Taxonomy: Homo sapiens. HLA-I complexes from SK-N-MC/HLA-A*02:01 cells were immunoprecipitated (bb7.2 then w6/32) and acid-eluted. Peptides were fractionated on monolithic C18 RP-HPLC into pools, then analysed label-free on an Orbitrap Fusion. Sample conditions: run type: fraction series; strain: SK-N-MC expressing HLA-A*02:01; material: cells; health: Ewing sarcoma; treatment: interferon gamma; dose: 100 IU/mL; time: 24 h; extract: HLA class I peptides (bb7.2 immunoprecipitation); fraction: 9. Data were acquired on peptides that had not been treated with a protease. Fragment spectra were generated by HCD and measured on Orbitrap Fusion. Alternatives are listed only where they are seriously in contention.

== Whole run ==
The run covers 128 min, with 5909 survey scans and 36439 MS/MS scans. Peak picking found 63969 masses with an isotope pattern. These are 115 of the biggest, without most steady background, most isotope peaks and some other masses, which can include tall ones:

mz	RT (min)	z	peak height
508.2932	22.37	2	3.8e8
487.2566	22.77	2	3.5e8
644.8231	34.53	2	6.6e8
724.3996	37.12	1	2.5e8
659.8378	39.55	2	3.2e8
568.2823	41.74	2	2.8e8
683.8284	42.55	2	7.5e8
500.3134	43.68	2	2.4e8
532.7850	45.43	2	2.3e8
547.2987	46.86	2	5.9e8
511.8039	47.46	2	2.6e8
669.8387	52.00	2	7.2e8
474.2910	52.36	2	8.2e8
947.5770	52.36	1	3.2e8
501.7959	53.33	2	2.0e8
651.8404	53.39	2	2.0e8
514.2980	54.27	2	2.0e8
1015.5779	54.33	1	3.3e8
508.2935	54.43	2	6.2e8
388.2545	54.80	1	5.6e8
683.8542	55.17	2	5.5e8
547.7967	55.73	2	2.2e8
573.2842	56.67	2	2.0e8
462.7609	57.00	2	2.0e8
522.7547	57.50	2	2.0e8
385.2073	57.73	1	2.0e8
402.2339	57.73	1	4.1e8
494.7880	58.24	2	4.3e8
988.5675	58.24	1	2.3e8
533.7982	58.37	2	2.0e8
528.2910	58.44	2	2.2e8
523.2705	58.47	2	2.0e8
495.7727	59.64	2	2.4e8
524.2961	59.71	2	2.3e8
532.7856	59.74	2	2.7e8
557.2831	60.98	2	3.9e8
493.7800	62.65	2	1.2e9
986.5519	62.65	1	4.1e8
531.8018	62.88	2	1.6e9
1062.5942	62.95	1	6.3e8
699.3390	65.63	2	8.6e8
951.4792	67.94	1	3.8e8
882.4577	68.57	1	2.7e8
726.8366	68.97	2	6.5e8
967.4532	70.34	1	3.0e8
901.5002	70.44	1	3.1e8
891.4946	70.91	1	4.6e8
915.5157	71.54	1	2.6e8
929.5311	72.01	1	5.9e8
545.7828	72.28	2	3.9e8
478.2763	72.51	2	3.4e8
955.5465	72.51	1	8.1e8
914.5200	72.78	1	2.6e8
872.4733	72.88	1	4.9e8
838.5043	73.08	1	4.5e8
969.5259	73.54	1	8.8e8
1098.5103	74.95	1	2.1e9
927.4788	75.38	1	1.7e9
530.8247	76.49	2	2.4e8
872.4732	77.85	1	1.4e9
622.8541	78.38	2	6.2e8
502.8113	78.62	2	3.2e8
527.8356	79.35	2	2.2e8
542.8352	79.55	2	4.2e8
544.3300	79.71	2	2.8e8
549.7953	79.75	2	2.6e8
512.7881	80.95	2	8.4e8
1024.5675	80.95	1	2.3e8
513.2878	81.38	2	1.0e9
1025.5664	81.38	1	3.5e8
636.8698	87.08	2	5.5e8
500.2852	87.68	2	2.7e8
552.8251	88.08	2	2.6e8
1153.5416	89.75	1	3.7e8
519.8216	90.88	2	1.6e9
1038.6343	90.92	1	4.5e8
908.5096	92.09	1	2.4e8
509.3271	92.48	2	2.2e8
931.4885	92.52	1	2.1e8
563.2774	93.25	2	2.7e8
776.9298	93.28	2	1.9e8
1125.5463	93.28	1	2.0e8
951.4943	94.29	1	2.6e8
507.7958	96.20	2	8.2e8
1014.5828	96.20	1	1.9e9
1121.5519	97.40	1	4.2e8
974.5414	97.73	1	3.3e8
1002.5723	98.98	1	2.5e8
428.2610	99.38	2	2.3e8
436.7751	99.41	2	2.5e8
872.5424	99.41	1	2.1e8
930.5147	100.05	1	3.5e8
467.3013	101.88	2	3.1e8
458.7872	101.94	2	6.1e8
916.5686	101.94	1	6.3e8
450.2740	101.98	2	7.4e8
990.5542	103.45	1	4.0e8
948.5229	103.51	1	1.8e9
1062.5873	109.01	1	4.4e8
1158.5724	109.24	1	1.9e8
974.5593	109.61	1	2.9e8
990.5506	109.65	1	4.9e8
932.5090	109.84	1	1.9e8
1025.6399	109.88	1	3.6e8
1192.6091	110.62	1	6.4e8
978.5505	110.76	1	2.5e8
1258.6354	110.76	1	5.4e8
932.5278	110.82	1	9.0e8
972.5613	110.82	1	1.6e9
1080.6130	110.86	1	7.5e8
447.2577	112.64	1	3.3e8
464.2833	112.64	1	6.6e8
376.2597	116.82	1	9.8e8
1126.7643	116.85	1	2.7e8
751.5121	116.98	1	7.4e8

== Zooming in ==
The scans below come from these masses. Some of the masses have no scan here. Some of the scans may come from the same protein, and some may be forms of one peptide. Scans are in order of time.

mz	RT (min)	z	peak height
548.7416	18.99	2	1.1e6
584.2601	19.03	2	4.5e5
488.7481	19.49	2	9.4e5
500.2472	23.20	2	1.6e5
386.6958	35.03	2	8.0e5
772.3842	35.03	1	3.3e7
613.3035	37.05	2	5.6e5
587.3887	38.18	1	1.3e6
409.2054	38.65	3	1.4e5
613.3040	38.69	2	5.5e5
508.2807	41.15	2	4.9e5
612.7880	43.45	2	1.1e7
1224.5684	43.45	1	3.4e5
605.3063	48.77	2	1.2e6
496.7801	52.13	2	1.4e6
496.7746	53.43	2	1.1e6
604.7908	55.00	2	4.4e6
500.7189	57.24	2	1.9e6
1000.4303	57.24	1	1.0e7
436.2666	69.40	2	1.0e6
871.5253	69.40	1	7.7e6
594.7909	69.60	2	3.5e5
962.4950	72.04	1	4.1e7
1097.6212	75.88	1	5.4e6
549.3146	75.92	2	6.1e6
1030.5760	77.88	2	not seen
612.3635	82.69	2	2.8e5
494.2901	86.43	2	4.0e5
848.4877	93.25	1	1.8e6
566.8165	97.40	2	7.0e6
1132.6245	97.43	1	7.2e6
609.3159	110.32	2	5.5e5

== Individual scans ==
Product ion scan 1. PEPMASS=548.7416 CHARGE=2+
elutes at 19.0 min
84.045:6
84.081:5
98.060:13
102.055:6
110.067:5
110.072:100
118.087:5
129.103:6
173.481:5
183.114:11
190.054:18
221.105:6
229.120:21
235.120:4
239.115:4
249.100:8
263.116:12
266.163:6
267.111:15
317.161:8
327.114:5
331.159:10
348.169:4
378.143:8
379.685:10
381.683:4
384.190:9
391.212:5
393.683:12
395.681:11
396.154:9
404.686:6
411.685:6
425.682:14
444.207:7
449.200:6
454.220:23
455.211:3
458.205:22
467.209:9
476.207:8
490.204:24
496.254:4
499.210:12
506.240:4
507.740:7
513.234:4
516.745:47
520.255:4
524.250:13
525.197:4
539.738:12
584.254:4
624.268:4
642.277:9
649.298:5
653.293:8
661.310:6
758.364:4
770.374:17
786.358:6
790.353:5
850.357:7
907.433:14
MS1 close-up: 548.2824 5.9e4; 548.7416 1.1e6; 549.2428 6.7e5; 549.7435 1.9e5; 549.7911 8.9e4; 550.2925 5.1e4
Possible identities:
1. (+42.01)-M(+15.99)HKEEHEV (99%)
Peak labels:
m/z 118.087: y1+
m/z 384.190: y3+
m/z 513.234: y4+
m/z 642.277: y5+
m/z 770.374: y6+
m/z 907.433: y7+
m/z 454.220: y7++
m/z 190.054: b1+
m/z 327.114: b2+
m/z 455.211: b3+
m/z 584.254: b4+
m/z 850.357: b6+
m/z 425.682: b6++
m/z 490.204: b7++
m/z 229.120: y2-H2O+
m/z 624.268: y5-H2O+
m/z 263.116: b2-CH4SO+
m/z 391.212: b3-CH4SO+
m/z 520.255: b4-CH4SO+
m/z 649.298: b5-CH4SO+
m/z 786.358: b6-CH4SO+
m/z 516.745: prec-CH4SO++
m/z 539.738: prec-H2O++
m/z 239.115: internal-EH-CO
m/z 249.100: internal-EH-H2O
m/z 266.163: internal-HK
m/z 267.111: internal-EH
m/z 378.143: internal-EEH-H2O
m/z 396.154: internal-EEH
m/z 524.250: internal-HKEE
m/z 525.197: internal-EEHE
m/z 84.045: imm E-H2O
m/z 84.081: imm K-NH3
m/z 102.055: imm E
m/z 110.072: imm H

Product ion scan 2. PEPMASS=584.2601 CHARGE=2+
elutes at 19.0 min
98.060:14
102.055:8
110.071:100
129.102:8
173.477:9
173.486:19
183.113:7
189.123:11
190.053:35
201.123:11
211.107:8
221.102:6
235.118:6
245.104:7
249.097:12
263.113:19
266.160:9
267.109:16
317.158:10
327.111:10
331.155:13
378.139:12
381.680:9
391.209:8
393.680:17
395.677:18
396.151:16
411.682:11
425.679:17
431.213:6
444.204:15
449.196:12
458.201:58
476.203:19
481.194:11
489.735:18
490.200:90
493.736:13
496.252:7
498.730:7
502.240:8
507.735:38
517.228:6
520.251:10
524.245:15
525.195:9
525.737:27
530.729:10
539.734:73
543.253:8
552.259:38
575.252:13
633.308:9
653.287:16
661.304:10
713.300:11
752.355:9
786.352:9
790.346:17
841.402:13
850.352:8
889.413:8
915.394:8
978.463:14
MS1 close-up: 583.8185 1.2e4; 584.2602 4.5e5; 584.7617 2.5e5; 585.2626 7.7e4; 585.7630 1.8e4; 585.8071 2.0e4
Relative to scan 1, the neutral mass is about 71.04 Da heavier. Shared peaks include that scan's b1+, b2+, b6+, b6++ and b7++. Moved by the same mass, divided by the ion's charge: scan 1's y1+ to 189.123 (y2+ here), y6+ to 841.402 (y7+ here), y7+ to 978.463 (y8+ here), y7++ to 489.735 (y8++ here).
Possible identities:
1. (+42.01)-M(+15.99)HKEEHEVA (99%)
Peak labels:
m/z 189.123: y2+
m/z 841.402: y7+
m/z 978.463: y8+
m/z 489.735: y8++
m/z 190.053: b1+
m/z 327.111: b2+
m/z 850.352: b6+
m/z 425.679: b6++
m/z 490.200: b7++
m/z 539.734: b8++
m/z 263.113: b2-CH4SO+
m/z 391.209: b3-CH4SO+
m/z 520.251: b4-CH4SO+
m/z 786.352: b6-CH4SO+
m/z 915.394: b7-CH4SO+
m/z 481.194: b7-H2O++
m/z 530.729: b8-H2O++
m/z 552.259: prec-CH4SO++
m/z 575.252: prec-H2O++
m/z 378.139: internal-EEH-H2O
m/z 396.151: internal-EEH
m/z 524.245: internal-HKEE
m/z 525.195: internal-EEHE
m/z 102.055: imm E
m/z 110.071: imm H

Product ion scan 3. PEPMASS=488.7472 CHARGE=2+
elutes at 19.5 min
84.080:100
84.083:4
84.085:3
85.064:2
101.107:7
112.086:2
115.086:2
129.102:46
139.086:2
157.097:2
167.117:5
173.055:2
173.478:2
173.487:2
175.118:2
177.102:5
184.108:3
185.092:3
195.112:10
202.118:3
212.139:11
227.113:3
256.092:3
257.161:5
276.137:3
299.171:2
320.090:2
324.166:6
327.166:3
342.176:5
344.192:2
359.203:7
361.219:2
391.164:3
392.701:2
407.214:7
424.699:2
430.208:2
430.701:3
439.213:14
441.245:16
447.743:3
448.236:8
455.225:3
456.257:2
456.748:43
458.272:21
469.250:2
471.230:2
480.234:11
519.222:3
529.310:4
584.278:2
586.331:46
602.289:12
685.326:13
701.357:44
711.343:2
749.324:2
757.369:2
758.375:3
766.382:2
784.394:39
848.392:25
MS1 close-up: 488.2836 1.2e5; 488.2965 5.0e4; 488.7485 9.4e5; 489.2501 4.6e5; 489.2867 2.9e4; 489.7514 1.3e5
Possible identities:
1. KM(+15.99)DGAPSRV (99%)
Peak labels:
m/z 361.219: y3+
m/z 458.272: y4+
m/z 529.310: y5+
m/z 586.331: y6+
m/z 701.357: y7+
m/z 848.392: y8+
m/z 424.699: y8++
m/z 276.137: b2+
m/z 391.164: b3+
m/z 519.222: b5+
m/z 430.208: b8++
m/z 257.161: y2-NH3+
m/z 344.192: y3-NH3+
m/z 441.245: y4-NH3+
m/z 342.176: y7-H2O++
m/z 784.394: y8-CH4SO+
m/z 392.701: y8-CH4SO++
m/z 212.139: b2-CH4SO+
m/z 327.166: b3-CH4SO+
m/z 455.225: b5-CH4SO+
m/z 101.107: a1+
m/z 456.748: prec-CH4SO++
m/z 480.234: prec-NH3++
m/z 320.090: internal-M(+15.99)DG
m/z 84.080: imm K-NH3
m/z 112.086: imm R-NH3

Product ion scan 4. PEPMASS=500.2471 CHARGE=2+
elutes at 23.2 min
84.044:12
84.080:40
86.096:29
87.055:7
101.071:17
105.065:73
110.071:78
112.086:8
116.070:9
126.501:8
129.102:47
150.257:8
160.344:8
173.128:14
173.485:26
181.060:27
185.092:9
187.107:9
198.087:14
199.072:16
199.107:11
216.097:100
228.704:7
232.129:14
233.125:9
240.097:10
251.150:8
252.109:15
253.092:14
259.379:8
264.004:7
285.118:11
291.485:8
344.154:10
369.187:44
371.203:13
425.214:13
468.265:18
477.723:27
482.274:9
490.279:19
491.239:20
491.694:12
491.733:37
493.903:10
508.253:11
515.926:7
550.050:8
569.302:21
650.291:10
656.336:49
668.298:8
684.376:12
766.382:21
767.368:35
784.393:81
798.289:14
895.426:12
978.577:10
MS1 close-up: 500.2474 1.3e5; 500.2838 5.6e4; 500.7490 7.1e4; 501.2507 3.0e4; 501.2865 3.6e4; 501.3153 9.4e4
Possible identities:
1. SQQSSIHNV (99%)
Peak labels:
m/z 232.129: y2+
m/z 369.187: y3+
m/z 482.274: y4+
m/z 569.302: y5+
m/z 656.336: y6+
m/z 784.393: y7+
m/z 216.097: b2+
m/z 344.154: b3+
m/z 233.125: y4-NH3++
m/z 766.382: y7-H2O+
m/z 767.368: y7-NH3+
m/z 895.426: y8-NH3+
m/z 198.087: b2-H2O+
m/z 199.072: b2-NH3+
m/z 491.239: prec-H2O++
m/z 491.733: prec-NH3++
m/z 251.150: internal-IH
m/z 252.109: internal-HN
m/z 425.214: internal-SSIH
m/z 84.044: imm Q-NH3
m/z 86.096: imm L/I
m/z 87.055: imm N
m/z 101.071: imm Q
m/z 110.071: imm H

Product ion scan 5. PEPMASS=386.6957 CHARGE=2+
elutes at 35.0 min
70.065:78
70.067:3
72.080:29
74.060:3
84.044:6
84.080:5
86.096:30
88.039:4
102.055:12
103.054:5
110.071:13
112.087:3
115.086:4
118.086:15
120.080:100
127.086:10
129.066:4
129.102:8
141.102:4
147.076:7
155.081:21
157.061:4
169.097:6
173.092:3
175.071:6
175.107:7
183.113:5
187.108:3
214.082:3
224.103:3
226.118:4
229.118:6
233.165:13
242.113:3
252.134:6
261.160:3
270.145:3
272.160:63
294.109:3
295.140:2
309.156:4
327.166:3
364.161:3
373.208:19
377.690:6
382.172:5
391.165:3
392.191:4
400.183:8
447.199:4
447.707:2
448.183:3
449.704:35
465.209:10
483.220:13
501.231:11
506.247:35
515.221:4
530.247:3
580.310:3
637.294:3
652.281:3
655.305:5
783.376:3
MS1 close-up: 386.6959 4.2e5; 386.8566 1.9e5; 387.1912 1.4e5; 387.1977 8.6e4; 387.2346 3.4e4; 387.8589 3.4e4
Possible identities:
1. SSGPATPGV (99%)
Peak labels:
m/z 118.086: y1+
m/z 175.107: y2+
m/z 272.160: y3+
m/z 373.208: y4+
m/z 175.071: b2+
m/z 400.183: b5+
m/z 501.231: b6+
m/z 655.305: b8+
m/z 580.310: y7-H2O+
m/z 157.061: b2-H2O+
m/z 214.082: b3-H2O+
m/z 382.172: b5-H2O+
m/z 483.220: b6-H2O+
m/z 637.294: b8-H2O+
m/z 147.076: a2+
m/z 377.690: prec-H2O++
m/z 127.086: internal-GP-CO
m/z 141.102: internal-PA-CO
m/z 155.081: internal-GP
m/z 169.097: internal-PA
m/z 173.092: internal-AT
m/z 224.103: internal-SGP-H2O
m/z 226.118: internal-GPA
m/z 242.113: internal-SGP
m/z 252.134: internal-PAT-H2O
m/z 270.145: internal-PAT
m/z 327.166: internal-GPAT
m/z 70.065: imm P
m/z 72.080: imm V
m/z 74.060: imm T

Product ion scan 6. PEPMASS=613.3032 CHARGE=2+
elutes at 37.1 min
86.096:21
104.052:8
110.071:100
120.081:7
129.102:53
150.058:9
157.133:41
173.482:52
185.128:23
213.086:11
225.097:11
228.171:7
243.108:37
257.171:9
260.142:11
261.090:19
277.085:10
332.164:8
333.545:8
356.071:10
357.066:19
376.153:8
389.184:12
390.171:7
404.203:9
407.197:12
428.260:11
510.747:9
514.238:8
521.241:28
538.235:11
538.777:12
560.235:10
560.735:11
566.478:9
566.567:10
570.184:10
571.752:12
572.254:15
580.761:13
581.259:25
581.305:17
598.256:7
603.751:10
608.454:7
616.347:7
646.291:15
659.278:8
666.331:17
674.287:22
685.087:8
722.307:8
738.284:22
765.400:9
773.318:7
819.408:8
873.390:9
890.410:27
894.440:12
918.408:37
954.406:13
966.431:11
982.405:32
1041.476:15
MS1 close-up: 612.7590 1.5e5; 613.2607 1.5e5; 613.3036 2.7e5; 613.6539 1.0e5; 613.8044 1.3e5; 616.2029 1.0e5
Possible identities:
1. ALM(+15.99)EVKMKEM (99%)
Peak labels:
m/z 150.058: y1+
m/z 407.197: y3+
m/z 538.235: y4+
m/z 666.331: y5+
m/z 765.400: y6+
m/z 894.440: y7+
m/z 1041.476: y8+
m/z 521.241: y8++
m/z 185.128: b2+
m/z 332.164: b3+
m/z 819.408: b7+
m/z 538.777: b9++
m/z 261.090: y2-H2O+
m/z 389.184: y3-H2O+
m/z 390.171: y3-NH3+
m/z 157.133: a2+
m/z 581.305: prec-CH4SO++
m/z 376.153: internal-M(+15.99)EV
m/z 86.096: imm L/I
m/z 104.052: imm M

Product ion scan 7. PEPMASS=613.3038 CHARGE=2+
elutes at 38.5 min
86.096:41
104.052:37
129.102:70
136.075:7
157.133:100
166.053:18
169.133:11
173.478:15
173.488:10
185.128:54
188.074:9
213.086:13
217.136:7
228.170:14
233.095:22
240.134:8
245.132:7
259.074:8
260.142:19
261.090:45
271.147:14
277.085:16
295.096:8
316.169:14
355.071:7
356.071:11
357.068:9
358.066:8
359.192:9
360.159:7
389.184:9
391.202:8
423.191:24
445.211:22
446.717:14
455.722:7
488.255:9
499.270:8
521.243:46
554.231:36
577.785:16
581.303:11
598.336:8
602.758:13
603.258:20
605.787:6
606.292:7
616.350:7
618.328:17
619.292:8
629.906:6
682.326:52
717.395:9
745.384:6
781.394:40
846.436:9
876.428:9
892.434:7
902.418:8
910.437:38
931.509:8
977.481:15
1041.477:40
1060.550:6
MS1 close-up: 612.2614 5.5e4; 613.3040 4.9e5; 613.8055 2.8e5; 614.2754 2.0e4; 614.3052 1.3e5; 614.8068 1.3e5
The same precursor as scan 6. A modification may sit on another residue here, which would move the fragments between the two sites. The peaks in common include that scan's b2+, y8+ and y8++.
Possible identities:
1. ALMEVKMKEM(+15.99) (99%)
Peak labels:
m/z 166.053: y1+
m/z 295.096: y2+
m/z 423.191: y3+
m/z 554.231: y4+
m/z 682.326: y5+
m/z 781.394: y6+
m/z 391.202: y6++
m/z 910.437: y7+
m/z 455.722: y7++
m/z 1041.477: y8+
m/z 521.243: y8++
m/z 577.785: y9++
m/z 185.128: b2+
m/z 316.169: b3+
m/z 445.211: b4+
m/z 931.509: b8+
m/z 1060.550: b9+
m/z 277.085: y2-H2O+
m/z 359.192: y3-CH4SO+
m/z 618.328: y5-CH4SO+
m/z 717.395: y6-CH4SO+
m/z 846.436: y7-CH4SO+
m/z 892.434: y7-H2O+
m/z 446.717: y7-H2O++
m/z 977.481: y8-CH4SO+
m/z 157.133: a2+
m/z 581.303: prec-CH4SO++
m/z 217.136: internal-LM-CO
m/z 228.170: internal-VK
m/z 233.095: internal-ME-CO
m/z 245.132: internal-LM
m/z 260.142: internal-KM
m/z 261.090: internal-ME
m/z 360.159: internal-MEV
m/z 389.184: internal-MKE
m/z 488.255: internal-MEVK
m/z 86.096: imm L/I
m/z 104.052: imm M

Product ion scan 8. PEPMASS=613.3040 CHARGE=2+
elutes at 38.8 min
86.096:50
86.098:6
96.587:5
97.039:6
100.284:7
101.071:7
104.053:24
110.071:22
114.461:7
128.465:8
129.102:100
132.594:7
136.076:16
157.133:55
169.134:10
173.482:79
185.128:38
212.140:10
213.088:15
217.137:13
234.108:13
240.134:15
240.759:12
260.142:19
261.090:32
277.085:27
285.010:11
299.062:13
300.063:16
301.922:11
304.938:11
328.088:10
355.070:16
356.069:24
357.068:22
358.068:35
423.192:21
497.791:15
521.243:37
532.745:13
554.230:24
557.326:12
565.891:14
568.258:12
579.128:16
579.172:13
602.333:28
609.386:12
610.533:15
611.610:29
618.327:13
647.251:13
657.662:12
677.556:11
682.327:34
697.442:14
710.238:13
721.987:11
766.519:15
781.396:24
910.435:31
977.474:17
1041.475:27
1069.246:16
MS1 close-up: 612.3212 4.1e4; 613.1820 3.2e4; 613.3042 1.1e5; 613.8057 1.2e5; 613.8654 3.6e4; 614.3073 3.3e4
Same precursor as scan 7 and at about the same time. Shared peaks include that scan's b2+, y3+, y4+, y5+, y6+, y7+, y8+ and y8++.
Possible identities:
1. ALMEVKMKEM(+15.99) (75%)
2. ALMEVKM(+15.99)KEM (25%)
Peak labels under the best match:
m/z 423.192: y3+
m/z 554.230: y4+
m/z 682.327: y5+
m/z 781.396: y6+
m/z 910.435: y7+
m/z 1041.475: y8+
m/z 521.243: y8++
m/z 185.128: b2+
m/z 277.085: y2-H2O+
m/z 618.327: y5-CH4SO+
m/z 977.474: y8-CH4SO+
m/z 157.133: a2+
m/z 86.096: imm L/I
m/z 104.053: imm M

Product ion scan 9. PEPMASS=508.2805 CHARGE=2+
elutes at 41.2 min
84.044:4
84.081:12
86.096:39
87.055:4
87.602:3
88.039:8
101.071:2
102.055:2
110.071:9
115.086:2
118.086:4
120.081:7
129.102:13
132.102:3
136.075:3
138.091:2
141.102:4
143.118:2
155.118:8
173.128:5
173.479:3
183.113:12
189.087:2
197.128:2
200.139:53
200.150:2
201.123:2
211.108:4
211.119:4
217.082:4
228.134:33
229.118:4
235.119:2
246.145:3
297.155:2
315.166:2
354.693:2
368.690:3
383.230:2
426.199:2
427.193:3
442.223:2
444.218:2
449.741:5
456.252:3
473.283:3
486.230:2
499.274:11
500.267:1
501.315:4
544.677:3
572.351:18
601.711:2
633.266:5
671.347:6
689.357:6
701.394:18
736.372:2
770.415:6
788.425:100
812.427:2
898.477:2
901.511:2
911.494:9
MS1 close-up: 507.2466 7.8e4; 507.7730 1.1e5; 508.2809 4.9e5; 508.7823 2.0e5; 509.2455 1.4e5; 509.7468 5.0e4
Possible identities:
1. NLSEARVQV (99%)
Peak labels:
m/z 118.086: y1+
m/z 246.145: y2+
m/z 501.315: y4+
m/z 572.351: y5+
m/z 701.394: y6+
m/z 788.425: y7+
m/z 901.511: y8+
m/z 228.134: b2+
m/z 315.166: b3+
m/z 671.347: b6+
m/z 770.415: b7+
m/z 898.477: b8+
m/z 449.741: b8++
m/z 229.118: y2-NH3+
m/z 211.108: b2-NH3+
m/z 297.155: b3-H2O+
m/z 426.199: b4-H2O+
m/z 87.055: a1+
m/z 200.139: a2+
m/z 499.274: prec-H2O++
m/z 173.128: internal-LS-CO
m/z 183.113: internal-LS-H2O
m/z 189.087: internal-SE-CO
m/z 201.123: internal-LS
m/z 217.082: internal-SE
m/z 444.218: internal-SEAR
m/z 84.044: imm E-H2O
m/z 86.096: imm L/I
m/z 101.071: imm Q
m/z 102.055: imm E

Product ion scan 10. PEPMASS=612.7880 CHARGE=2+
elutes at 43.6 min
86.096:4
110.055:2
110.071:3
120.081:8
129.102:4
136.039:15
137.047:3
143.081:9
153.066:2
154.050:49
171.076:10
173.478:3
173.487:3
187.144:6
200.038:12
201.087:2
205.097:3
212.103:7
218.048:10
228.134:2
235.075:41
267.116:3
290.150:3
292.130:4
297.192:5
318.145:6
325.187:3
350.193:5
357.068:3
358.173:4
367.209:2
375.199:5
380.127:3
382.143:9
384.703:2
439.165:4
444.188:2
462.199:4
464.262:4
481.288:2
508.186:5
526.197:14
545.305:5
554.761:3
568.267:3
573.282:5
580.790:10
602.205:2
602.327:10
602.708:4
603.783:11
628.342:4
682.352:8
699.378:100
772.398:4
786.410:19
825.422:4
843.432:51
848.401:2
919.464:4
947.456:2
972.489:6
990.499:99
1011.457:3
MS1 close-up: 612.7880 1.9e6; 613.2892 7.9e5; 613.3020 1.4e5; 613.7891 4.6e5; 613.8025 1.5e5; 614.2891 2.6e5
Possible identities:
1. SM(+15.99)FGSPGGLREA (99%)
Peak labels:
m/z 375.199: y3+
m/z 545.305: y5+
m/z 602.327: y6+
m/z 699.378: y7+
m/z 350.193: y7++
m/z 786.410: y8+
m/z 843.432: y9+
m/z 990.499: y10+
m/z 235.075: b2+
m/z 382.143: b3+
m/z 439.165: b4+
m/z 526.197: b5+
m/z 568.267: b11++
m/z 201.087: y2-H2O+
m/z 358.173: y3-NH3+
m/z 682.352: y7-NH3+
m/z 384.703: y8-H2O++
m/z 825.422: y9-H2O+
m/z 972.489: y10-H2O+
m/z 171.076: b2-CH4SO+
m/z 318.145: b3-CH4SO+
m/z 462.199: b5-CH4SO+
m/z 508.186: b5-H2O+
m/z 580.790: prec-CH4SO++
m/z 603.783: prec-H2O++
m/z 205.097: internal-FG
m/z 212.103: internal-PGG
m/z 228.134: internal-GGL
m/z 292.130: internal-FGS
m/z 325.187: internal-PGGL
m/z 481.288: internal-PGGLR
m/z 86.096: imm L/I
m/z 120.081: imm F

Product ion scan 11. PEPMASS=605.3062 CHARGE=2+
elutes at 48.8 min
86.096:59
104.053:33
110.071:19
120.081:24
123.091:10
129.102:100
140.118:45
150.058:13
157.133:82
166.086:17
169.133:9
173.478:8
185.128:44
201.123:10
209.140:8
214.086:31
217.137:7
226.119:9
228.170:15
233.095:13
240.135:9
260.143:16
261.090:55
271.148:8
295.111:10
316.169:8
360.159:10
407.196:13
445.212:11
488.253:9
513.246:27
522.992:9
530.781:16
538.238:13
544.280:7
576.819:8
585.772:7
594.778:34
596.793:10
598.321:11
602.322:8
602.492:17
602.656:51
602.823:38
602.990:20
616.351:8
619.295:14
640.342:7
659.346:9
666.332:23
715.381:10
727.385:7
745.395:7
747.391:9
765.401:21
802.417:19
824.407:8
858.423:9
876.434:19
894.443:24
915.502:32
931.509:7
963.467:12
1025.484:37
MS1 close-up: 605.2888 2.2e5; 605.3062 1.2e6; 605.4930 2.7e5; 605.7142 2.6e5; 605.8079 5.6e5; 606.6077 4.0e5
Compared with scan 6, the neutral mass is about 15.99 Da lighter. Shared peaks include scan 6's b2+, y1+, y3+, y4+, y5+, y6+ and y7+. Shifted by that mass, divided by the ion's charge: that scan's b3+ to 316.169, b9++ to 530.781, y8+ to 1025.484, y8++ to 513.246.
Possible identities:
1. ALMEVKMKEM (99%)
Peak labels:
m/z 150.058: y1+
m/z 407.196: y3+
m/z 538.238: y4+
m/z 666.332: y5+
m/z 765.401: y6+
m/z 894.443: y7+
m/z 1025.484: y8+
m/z 513.246: y8++
m/z 185.128: b2+
m/z 316.169: b3+
m/z 445.212: b4+
m/z 544.280: b5+
m/z 931.509: b8+
m/z 530.781: b9++
m/z 261.090: y2-H2O+
m/z 747.391: y6-H2O+
m/z 876.434: y7-H2O+
m/z 157.133: a2+
m/z 596.793: prec-NH3++
m/z 228.170: internal-VK
m/z 260.143: internal-KM
m/z 360.159: internal-MEV
m/z 488.253: internal-MEVK
m/z 86.096: imm L/I
m/z 104.053: imm M

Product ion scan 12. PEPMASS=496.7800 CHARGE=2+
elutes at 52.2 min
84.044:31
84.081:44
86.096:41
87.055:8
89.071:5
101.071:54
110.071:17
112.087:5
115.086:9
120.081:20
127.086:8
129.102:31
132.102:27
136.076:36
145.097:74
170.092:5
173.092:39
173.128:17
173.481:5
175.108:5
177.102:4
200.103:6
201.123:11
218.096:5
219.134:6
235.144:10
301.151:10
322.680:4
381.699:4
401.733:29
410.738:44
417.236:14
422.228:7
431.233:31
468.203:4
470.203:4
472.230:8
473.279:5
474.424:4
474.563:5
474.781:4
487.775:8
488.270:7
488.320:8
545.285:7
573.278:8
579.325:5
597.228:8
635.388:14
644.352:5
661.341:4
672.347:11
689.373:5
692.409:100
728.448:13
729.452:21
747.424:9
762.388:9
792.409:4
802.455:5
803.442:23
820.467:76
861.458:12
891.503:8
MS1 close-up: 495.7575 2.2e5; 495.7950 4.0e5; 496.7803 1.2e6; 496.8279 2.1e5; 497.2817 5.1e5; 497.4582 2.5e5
Possible identities:
1. TAQGFRTVL (99%)
Peak labels:
m/z 132.102: y1+
m/z 488.320: y4+
m/z 635.388: y5+
m/z 692.409: y6+
m/z 820.467: y7+
m/z 410.738: y7++
m/z 891.503: y8+
m/z 173.092: b2+
m/z 301.151: b3+
m/z 661.341: b6+
m/z 762.388: b7+
m/z 381.699: b7++
m/z 861.458: b8+
m/z 431.233: b8++
m/z 802.455: y7-H2O+
m/z 803.442: y7-NH3+
m/z 401.733: y7-H2O++
m/z 422.228: b8-H2O++
m/z 145.097: a2+
m/z 487.775: prec-H2O++
m/z 488.270: prec-NH3++
m/z 173.128: internal-TV-CO
m/z 200.103: internal-AQ
m/z 201.123: internal-TV
m/z 84.044: imm Q-NH3
m/z 86.096: imm L/I
m/z 101.071: imm Q
m/z 112.087: imm R-NH3
m/z 120.081: imm F

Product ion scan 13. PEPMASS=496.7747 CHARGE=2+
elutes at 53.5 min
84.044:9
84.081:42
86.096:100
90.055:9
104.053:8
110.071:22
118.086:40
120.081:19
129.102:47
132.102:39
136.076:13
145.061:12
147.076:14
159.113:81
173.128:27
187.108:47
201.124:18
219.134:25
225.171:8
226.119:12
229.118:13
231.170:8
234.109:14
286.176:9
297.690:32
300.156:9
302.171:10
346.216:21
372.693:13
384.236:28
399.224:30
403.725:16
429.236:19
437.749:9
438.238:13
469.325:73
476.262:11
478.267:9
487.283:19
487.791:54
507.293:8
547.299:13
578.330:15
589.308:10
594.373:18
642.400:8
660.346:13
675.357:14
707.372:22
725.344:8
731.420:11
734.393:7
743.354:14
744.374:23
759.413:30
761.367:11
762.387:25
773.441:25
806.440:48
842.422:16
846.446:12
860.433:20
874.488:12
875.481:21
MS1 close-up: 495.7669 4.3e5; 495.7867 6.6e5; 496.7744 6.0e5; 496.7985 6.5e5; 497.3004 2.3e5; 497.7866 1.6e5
Possible identities:
1. SVVEAFNKV (99%)
Peak labels:
m/z 118.086: y1+
m/z 507.293: y4+
m/z 578.330: y5+
m/z 707.372: y6+
m/z 806.440: y7+
m/z 403.725: y7++
m/z 187.108: b2+
m/z 286.176: b3+
m/z 438.238: b8++
m/z 159.113: a2+
m/z 300.156: internal-VEA
m/z 399.224: internal-VVEA
m/z 84.044: imm E-H2O
m/z 84.081: imm K-NH3
m/z 120.081: imm F
Likely interfering peptide: RTFAAQSLV/2 at m/z 496.78, with y2+ 231.170, b4+ 476.262, b5+ 547.299, b6+ 675.357, b7+ 762.387

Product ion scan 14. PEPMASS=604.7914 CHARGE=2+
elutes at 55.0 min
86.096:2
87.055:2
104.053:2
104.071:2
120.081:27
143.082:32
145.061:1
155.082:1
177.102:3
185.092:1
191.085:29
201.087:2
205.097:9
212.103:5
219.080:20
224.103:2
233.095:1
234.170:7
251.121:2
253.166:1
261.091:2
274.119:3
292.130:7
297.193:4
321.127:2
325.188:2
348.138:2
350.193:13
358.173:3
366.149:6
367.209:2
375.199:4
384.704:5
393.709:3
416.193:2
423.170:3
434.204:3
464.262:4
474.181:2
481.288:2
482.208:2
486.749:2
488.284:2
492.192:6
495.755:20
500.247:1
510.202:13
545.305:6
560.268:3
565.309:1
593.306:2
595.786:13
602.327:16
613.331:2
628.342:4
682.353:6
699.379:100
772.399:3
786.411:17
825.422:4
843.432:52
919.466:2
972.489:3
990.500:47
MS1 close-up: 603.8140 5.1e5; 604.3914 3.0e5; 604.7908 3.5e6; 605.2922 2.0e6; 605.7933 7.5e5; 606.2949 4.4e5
Against scan 10, this peptide measures about 15.99 Da lighter. Shared peaks include that scan's y3+, y5+, y6+, y7+, y7++, y8+ and y9+. Moved by the same mass, divided by the ion's charge: that scan's b2+ to 219.080, b3+ to 366.149, b4+ to 423.170, b5+ to 510.202, b11++ to 560.268.
Possible identities:
1. SMFGSPGGLREA (99%)
Peak labels:
m/z 375.199: y3+
m/z 488.284: y4+
m/z 545.305: y5+
m/z 602.327: y6+
m/z 699.379: y7+
m/z 350.193: y7++
m/z 786.411: y8+
m/z 393.709: y8++
m/z 843.432: y9+
m/z 219.080: b2+
m/z 366.149: b3+
m/z 423.170: b4+
m/z 510.202: b5+
m/z 560.268: b11++
m/z 201.087: y2-H2O+
m/z 358.173: y3-NH3+
m/z 682.353: y7-NH3+
m/z 384.704: y8-H2O++
m/z 825.422: y9-H2O+
m/z 348.138: b3-H2O+
m/z 492.192: b5-H2O+
m/z 191.085: a2+
m/z 482.208: a5+
m/z 595.786: prec-H2O++
m/z 145.061: internal-GS
m/z 155.082: internal-PG
m/z 177.102: internal-FG-CO
m/z 185.092: internal-SP
m/z 205.097: internal-FG
m/z 212.103: internal-PGG
m/z 274.119: internal-FGS-H2O
m/z 292.130: internal-FGS
m/z 325.188: internal-PGGL
m/z 481.288: internal-PGGLR
m/z 86.096: imm L/I
m/z 104.053: imm M
m/z 120.081: imm F

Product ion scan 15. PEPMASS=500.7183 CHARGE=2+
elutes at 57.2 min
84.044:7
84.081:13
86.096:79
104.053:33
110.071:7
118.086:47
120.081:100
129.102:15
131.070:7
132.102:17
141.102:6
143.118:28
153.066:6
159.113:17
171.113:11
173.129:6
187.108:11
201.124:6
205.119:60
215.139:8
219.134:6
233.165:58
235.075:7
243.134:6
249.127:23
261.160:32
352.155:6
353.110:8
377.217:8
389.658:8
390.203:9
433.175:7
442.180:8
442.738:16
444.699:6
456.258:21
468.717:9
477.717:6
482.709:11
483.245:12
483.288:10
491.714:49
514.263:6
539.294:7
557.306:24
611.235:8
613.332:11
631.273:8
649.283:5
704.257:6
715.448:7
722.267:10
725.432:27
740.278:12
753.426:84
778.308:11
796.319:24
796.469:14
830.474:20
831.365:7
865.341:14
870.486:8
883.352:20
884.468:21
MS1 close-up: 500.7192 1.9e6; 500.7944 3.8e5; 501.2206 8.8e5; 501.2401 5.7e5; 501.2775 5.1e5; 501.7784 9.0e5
Possible identities:
1. FLEDGSM(+15.99)SV (99%)
Peak labels:
m/z 118.086: y1+
m/z 205.119: y2+
m/z 352.155: y3+
m/z 611.235: y6+
m/z 740.278: y7+
m/z 261.160: b2+
m/z 390.203: b3+
m/z 649.283: b6+
m/z 796.319: b7+
m/z 883.352: b8+
m/z 187.108: y2-H2O+
m/z 722.267: y7-H2O+
m/z 631.273: b6-H2O+
m/z 778.308: b7-H2O+
m/z 865.341: b8-H2O+
m/z 233.165: a2+
m/z 468.717: prec-CH4SO++
m/z 491.714: prec-H2O++
m/z 215.139: internal-LE-CO
m/z 235.075: internal-SM(+15.99)
m/z 243.134: internal-LE
m/z 84.044: imm E-H2O
m/z 86.096: imm L/I
m/z 104.053: imm M
m/z 120.081: imm F

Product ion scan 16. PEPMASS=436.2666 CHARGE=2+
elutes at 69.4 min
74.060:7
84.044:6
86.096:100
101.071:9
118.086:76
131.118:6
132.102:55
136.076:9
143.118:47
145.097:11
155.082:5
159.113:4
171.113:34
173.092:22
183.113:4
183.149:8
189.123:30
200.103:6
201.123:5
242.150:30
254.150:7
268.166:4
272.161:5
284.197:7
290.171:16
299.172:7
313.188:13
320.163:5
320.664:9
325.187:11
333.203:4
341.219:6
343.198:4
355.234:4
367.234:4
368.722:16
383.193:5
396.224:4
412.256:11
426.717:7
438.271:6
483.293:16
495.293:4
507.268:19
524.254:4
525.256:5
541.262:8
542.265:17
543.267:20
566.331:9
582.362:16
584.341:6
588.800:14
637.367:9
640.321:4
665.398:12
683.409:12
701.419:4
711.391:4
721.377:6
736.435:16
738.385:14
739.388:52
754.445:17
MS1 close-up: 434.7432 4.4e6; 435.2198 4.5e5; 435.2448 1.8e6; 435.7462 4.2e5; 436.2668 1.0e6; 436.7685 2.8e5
Possible identities:
1. AVLQAVTAV (99%)
Peak labels:
m/z 118.086: y1+
m/z 189.123: y2+
m/z 290.171: y3+
m/z 701.419: y7+
m/z 171.113: b2+
m/z 284.197: b3+
m/z 412.256: b4+
m/z 483.293: b5+
m/z 582.362: b6+
m/z 683.409: b7+
m/z 754.445: b8+
m/z 272.161: y3-H2O+
m/z 665.398: b7-H2O+
m/z 736.435: b8-H2O+
m/z 143.118: a2+
m/z 145.097: internal-TA-CO
m/z 155.082: internal-TA-H2O
m/z 173.092: internal-TA
m/z 183.113: internal-VT-H2O
m/z 200.103: internal-QA
m/z 201.123: internal-VT
m/z 242.150: internal-LQ
m/z 299.172: internal-QAV
m/z 313.188: internal-LQA
m/z 341.219: internal-VLQ
m/z 343.198: internal-AVTA
m/z 74.060: imm T
m/z 84.044: imm Q-NH3
m/z 86.096: imm L/I
m/z 101.071: imm Q

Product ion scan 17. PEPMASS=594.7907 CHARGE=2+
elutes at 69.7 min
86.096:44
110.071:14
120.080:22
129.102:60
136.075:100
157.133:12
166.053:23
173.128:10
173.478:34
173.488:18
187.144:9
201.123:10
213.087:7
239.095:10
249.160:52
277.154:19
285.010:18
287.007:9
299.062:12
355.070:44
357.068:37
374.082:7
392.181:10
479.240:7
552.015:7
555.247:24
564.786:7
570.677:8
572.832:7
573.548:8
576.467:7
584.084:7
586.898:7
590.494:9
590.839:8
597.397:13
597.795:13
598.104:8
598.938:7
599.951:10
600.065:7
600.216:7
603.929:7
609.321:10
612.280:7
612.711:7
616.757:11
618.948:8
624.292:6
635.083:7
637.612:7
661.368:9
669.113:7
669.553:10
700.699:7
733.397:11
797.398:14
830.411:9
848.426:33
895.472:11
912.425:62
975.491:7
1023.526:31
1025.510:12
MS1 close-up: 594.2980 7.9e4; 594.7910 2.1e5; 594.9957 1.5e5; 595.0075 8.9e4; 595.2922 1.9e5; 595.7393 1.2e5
Possible identities:
1. YLDLRSFQM(+15.99) (99%)
Peak labels:
m/z 166.053: y1+
m/z 797.398: y6+
m/z 912.425: y7+
m/z 1025.510: y8+
m/z 277.154: b2+
m/z 392.181: b3+
m/z 661.368: b5+
m/z 895.472: b7+
m/z 1023.526: b8+
m/z 733.397: y6-CH4SO+
m/z 848.426: y7-CH4SO+
m/z 249.160: a2+
m/z 86.096: imm L/I
m/z 120.080: imm F
m/z 136.075: imm Y

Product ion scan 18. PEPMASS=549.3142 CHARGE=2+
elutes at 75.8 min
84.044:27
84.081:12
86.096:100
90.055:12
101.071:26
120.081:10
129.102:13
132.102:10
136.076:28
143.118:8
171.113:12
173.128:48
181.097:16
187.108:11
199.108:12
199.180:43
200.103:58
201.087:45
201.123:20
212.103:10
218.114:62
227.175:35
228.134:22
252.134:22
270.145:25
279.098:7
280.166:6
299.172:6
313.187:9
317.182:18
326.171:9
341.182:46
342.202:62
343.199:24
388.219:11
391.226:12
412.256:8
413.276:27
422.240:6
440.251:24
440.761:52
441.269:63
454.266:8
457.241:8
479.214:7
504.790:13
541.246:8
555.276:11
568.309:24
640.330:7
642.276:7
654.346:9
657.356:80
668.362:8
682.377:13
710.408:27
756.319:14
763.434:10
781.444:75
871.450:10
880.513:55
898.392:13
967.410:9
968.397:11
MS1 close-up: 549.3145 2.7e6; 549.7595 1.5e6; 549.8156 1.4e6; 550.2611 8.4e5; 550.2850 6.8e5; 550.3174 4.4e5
Possible identities:
1. LLDVPTAAVQA (99%)
Peak labels:
m/z 90.055: y1+
m/z 218.114: y2+
m/z 317.182: y3+
m/z 388.219: y4+
m/z 657.356: y7+
m/z 871.450: y9+
m/z 227.175: b2+
m/z 342.202: b3+
m/z 441.269: b4+
m/z 710.408: b7+
m/z 781.444: b8+
m/z 880.513: b9+
m/z 200.103: y2-H2O+
m/z 201.087: y2-NH3+
m/z 299.172: y3-H2O+
m/z 640.330: y7-NH3+
m/z 763.434: b8-H2O+
m/z 199.180: a2+
m/z 413.276: a4+
m/z 143.118: internal-AV-CO
m/z 171.113: internal-AV
m/z 181.097: internal-PT-H2O
m/z 199.108: internal-PT
m/z 228.134: internal-VQ
m/z 252.134: internal-PTA-H2O
m/z 270.145: internal-PTA
m/z 341.182: internal-PTAA
m/z 440.251: internal-PTAAV
m/z 568.309: internal-PTAAVQ
m/z 84.044: imm Q-NH3
m/z 86.096: imm L/I
m/z 101.071: imm Q
Likely interfering peptide: SLYDYNPNL/2 at m/z 549.76, with y1+ 132.102, b2+ 201.123, y3+ 343.199, y4+ 457.241, b4+ 479.214, b5+ 642.276, b6+ 756.319, y7+ 898.392, b8+ 967.410

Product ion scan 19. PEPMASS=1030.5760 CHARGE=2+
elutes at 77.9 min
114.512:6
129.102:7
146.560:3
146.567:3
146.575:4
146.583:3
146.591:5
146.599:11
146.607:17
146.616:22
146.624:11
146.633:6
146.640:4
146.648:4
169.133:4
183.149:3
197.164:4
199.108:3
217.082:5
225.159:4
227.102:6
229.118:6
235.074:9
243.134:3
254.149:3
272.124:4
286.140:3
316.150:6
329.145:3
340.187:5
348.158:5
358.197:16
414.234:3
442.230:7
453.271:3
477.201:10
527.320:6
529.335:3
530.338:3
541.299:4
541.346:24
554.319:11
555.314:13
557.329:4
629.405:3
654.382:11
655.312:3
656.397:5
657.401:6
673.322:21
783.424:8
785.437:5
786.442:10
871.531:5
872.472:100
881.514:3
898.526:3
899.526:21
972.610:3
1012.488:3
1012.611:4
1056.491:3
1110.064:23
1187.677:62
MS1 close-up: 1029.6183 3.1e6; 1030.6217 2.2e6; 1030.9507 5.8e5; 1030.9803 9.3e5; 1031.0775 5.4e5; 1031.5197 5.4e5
Possible identities: no confident match

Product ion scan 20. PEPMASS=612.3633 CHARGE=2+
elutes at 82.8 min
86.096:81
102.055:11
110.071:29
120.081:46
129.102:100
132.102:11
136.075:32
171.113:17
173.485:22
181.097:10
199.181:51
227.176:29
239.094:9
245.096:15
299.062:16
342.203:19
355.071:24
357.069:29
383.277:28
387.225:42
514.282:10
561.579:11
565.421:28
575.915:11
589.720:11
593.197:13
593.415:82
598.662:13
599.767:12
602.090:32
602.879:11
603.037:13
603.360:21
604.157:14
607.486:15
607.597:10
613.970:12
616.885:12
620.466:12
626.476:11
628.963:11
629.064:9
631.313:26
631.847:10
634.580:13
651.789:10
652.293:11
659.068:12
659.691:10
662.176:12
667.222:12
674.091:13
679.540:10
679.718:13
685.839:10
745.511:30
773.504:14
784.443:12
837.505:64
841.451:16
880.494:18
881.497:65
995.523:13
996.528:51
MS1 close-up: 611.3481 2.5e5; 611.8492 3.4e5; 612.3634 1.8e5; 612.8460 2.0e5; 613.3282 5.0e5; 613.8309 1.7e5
Possible identities:
1. RLLPLPM(+15.99)PTGL (90%)
Peak labels:
m/z 132.102: y1+
m/z 387.225: y4+
m/z 631.313: y6+
m/z 841.451: y8+
m/z 383.277: b3+
m/z 593.415: b5+
m/z 837.505: b7+
m/z 171.113: y2-H2O+
m/z 773.504: b7-CH4SO+
m/z 565.421: a5+
m/z 603.360: prec-H2O++
m/z 86.096: imm L/I

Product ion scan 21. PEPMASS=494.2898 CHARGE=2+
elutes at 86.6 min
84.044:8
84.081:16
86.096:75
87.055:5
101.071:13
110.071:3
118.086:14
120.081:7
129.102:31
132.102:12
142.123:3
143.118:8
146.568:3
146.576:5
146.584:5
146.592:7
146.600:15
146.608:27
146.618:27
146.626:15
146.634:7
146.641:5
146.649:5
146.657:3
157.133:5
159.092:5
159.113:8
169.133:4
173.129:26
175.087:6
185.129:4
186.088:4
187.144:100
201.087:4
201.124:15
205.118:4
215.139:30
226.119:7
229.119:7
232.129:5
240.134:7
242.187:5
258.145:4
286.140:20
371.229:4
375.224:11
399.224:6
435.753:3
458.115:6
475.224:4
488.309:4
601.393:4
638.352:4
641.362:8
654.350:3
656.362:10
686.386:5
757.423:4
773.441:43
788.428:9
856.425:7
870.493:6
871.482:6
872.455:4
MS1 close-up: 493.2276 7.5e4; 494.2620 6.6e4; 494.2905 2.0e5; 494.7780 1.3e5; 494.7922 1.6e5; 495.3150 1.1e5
Possible identities:
1. TLGDLLKEV (99%)
Peak labels:
m/z 118.086: y1+
m/z 375.224: y3+
m/z 488.309: y4+
m/z 601.393: y5+
m/z 773.441: y7+
m/z 215.139: b2+
m/z 371.229: b7++
m/z 870.493: b8+
m/z 435.753: b8++
m/z 229.119: y2-H2O+
m/z 187.144: a2+
m/z 240.134: internal-KE-H2O
m/z 242.187: internal-LK
m/z 258.145: internal-KE
m/z 286.140: internal-LGD
m/z 399.224: internal-LGDL
m/z 84.044: imm E-H2O
m/z 84.081: imm K-NH3
m/z 86.096: imm L/I

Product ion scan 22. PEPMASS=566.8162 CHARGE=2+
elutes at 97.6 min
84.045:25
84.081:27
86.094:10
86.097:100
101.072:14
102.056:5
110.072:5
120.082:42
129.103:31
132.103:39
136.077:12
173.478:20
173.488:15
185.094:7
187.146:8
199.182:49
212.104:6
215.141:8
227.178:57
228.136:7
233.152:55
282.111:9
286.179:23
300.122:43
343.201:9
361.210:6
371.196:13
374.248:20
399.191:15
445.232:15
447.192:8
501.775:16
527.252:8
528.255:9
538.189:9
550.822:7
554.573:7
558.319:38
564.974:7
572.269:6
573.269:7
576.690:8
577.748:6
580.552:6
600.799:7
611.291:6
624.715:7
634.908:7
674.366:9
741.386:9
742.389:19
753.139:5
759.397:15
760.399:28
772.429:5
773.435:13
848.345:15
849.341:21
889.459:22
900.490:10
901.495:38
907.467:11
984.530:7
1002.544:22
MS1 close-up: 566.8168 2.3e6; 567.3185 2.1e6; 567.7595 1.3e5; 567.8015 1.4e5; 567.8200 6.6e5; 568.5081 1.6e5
Possible identities:
1. LLFPSDVQTL (99%)
Peak labels:
m/z 132.103: y1+
m/z 233.152: y2+
m/z 361.210: y3+
m/z 759.397: y7+
m/z 227.178: b2+
m/z 374.248: b3+
m/z 772.429: b7+
m/z 900.490: b8+
m/z 215.141: y2-H2O+
m/z 343.201: y3-H2O+
m/z 741.386: y7-H2O+
m/z 199.182: a2+
m/z 185.094: internal-PS
m/z 228.136: internal-VQ
m/z 282.111: internal-PSD-H2O
m/z 300.122: internal-PSD
m/z 399.191: internal-PSDV
m/z 447.192: internal-FPSD
m/z 527.252: internal-PSDVQ
m/z 84.045: imm Q-NH3
m/z 86.097: imm L/I
m/z 101.072: imm Q
m/z 120.082: imm F

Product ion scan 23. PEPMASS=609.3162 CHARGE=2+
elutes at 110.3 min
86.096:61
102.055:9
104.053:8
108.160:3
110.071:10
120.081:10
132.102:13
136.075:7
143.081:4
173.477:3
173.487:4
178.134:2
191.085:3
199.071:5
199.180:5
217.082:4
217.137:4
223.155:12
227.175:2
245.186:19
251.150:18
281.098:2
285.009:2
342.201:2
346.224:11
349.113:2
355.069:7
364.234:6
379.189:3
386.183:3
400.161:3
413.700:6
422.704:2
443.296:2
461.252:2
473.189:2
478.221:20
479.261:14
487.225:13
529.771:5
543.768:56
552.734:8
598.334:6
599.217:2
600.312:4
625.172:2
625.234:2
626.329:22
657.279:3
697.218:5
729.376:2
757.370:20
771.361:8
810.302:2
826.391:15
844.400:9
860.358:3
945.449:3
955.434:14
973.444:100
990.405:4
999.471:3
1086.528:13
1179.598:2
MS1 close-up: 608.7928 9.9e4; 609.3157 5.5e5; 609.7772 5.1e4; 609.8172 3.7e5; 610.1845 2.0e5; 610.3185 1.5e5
Possible identities:
1. HLIDFMSEIL (99%)
Peak labels:
m/z 132.102: y1+
m/z 245.186: y2+
m/z 251.150: b2+
m/z 364.234: b3+
m/z 479.261: b4+
m/z 626.329: b5+
m/z 757.370: b6+
m/z 379.189: b6++
m/z 844.400: b7+
m/z 422.704: b7++
m/z 973.444: b8+
m/z 487.225: b8++
m/z 1086.528: b9+
m/z 543.768: b9++
m/z 227.175: y2-H2O+
m/z 346.224: b3-H2O+
m/z 826.391: b7-H2O+
m/z 413.700: b7-H2O++
m/z 955.434: b8-H2O+
m/z 478.221: b8-H2O++
m/z 223.155: a2+
m/z 598.334: a5+
m/z 729.376: a6+
m/z 945.449: a8+
m/z 600.312: prec-H2O++
m/z 199.071: internal-SE-H2O
m/z 217.082: internal-SE
m/z 342.201: internal-LID
m/z 86.096: imm L/I
m/z 102.055: imm E
m/z 104.053: imm M
m/z 110.071: imm H
m/z 120.081: imm F

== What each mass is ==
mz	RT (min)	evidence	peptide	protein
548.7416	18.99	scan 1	(+42.01)-M(+15.99)HKEEHEV	IFITM1
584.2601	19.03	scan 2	(+42.01)-M(+15.99)HKEEHEVA	IFITM1
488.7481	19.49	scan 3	KM(+15.99)DGAPSRV	PTBP2
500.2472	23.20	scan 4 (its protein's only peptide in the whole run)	SQQSSIHNV	MKS1 (rests on one peptide)
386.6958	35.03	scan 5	SSGPATPGV	PRRX2
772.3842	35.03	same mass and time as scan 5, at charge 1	SSGPATPGV	PRRX2
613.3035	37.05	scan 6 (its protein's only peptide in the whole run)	ALM(+15.99)EVKMKEM	THAP11 (rests on one peptide)
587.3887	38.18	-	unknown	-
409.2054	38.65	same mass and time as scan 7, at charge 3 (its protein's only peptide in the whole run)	ALMEVKMKEM(+15.99)	THAP11 (rests on one peptide)
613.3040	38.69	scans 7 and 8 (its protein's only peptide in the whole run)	ALMEVKMKEM(+15.99)	THAP11 (rests on one peptide)
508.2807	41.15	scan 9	NLSEARVQV	PRRX2
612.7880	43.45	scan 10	SM(+15.99)FGSPGGLREA	PATZ1
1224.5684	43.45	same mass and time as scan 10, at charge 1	SM(+15.99)FGSPGGLREA	PATZ1
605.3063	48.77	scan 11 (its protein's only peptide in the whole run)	ALMEVKMKEM	THAP11 (rests on one peptide)
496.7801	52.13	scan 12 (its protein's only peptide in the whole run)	TAQGFRTVL	OAS1 (rests on one peptide)
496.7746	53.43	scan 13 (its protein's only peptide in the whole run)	SVVEAFNKV	ZNF532 (rests on one peptide)
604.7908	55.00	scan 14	SMFGSPGGLREA	PATZ1
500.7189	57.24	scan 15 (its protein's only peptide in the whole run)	FLEDGSM(+15.99)SV	GEMIN6 (rests on one peptide)
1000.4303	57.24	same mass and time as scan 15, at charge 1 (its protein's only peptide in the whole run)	FLEDGSM(+15.99)SV	GEMIN6 (rests on one peptide)
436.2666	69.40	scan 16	AVLQAVTAV	PTBP2
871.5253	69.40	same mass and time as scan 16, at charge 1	AVLQAVTAV	PTBP2
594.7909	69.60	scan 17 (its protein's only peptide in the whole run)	YLDLRSFQM(+15.99)	DARS2 (rests on one peptide)
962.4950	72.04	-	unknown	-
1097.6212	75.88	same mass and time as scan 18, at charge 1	LLDVPTAAVQA	IFI30
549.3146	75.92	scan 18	LLDVPTAAVQA	IFI30
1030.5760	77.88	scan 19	unknown	-
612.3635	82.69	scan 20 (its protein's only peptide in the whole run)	RLLPLPM(+15.99)PTGL	AHDC1 (rests on one peptide)
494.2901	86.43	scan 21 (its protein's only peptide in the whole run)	TLGDLLKEV	ATG5 (rests on one peptide)
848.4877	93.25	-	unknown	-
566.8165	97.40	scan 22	LLFPSDVQTL	NCAPH
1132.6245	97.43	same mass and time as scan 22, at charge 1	LLFPSDVQTL	NCAPH
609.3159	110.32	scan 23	HLIDFMSEIL	NCAPH

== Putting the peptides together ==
- Scans 1 and 2: 2 peptides of Interferon-induced transmembrane protein 1 (IFITM1, P13164). These scans cover residues 1-9 of its 125 residues.
- Scans 3 and 16: 2 peptides of Polypyrimidine tract-binding protein 2 (PTBP2, Q9UKA9). These scans cover residues 52-60 and 148-156 of its 531 residues.
- Scans 5 and 9: 2 peptides of Paired mesoderm homeobox protein 2 (PRRX2, Q99811). These scans cover residues 142-150 and 218-226 of its 253 residues.
- Scans 22 and 23: 2 peptides of Condensin complex subunit 2 (NCAPH, Q15003). These scans cover residues 132-141 and 274-283 of its 741 residues.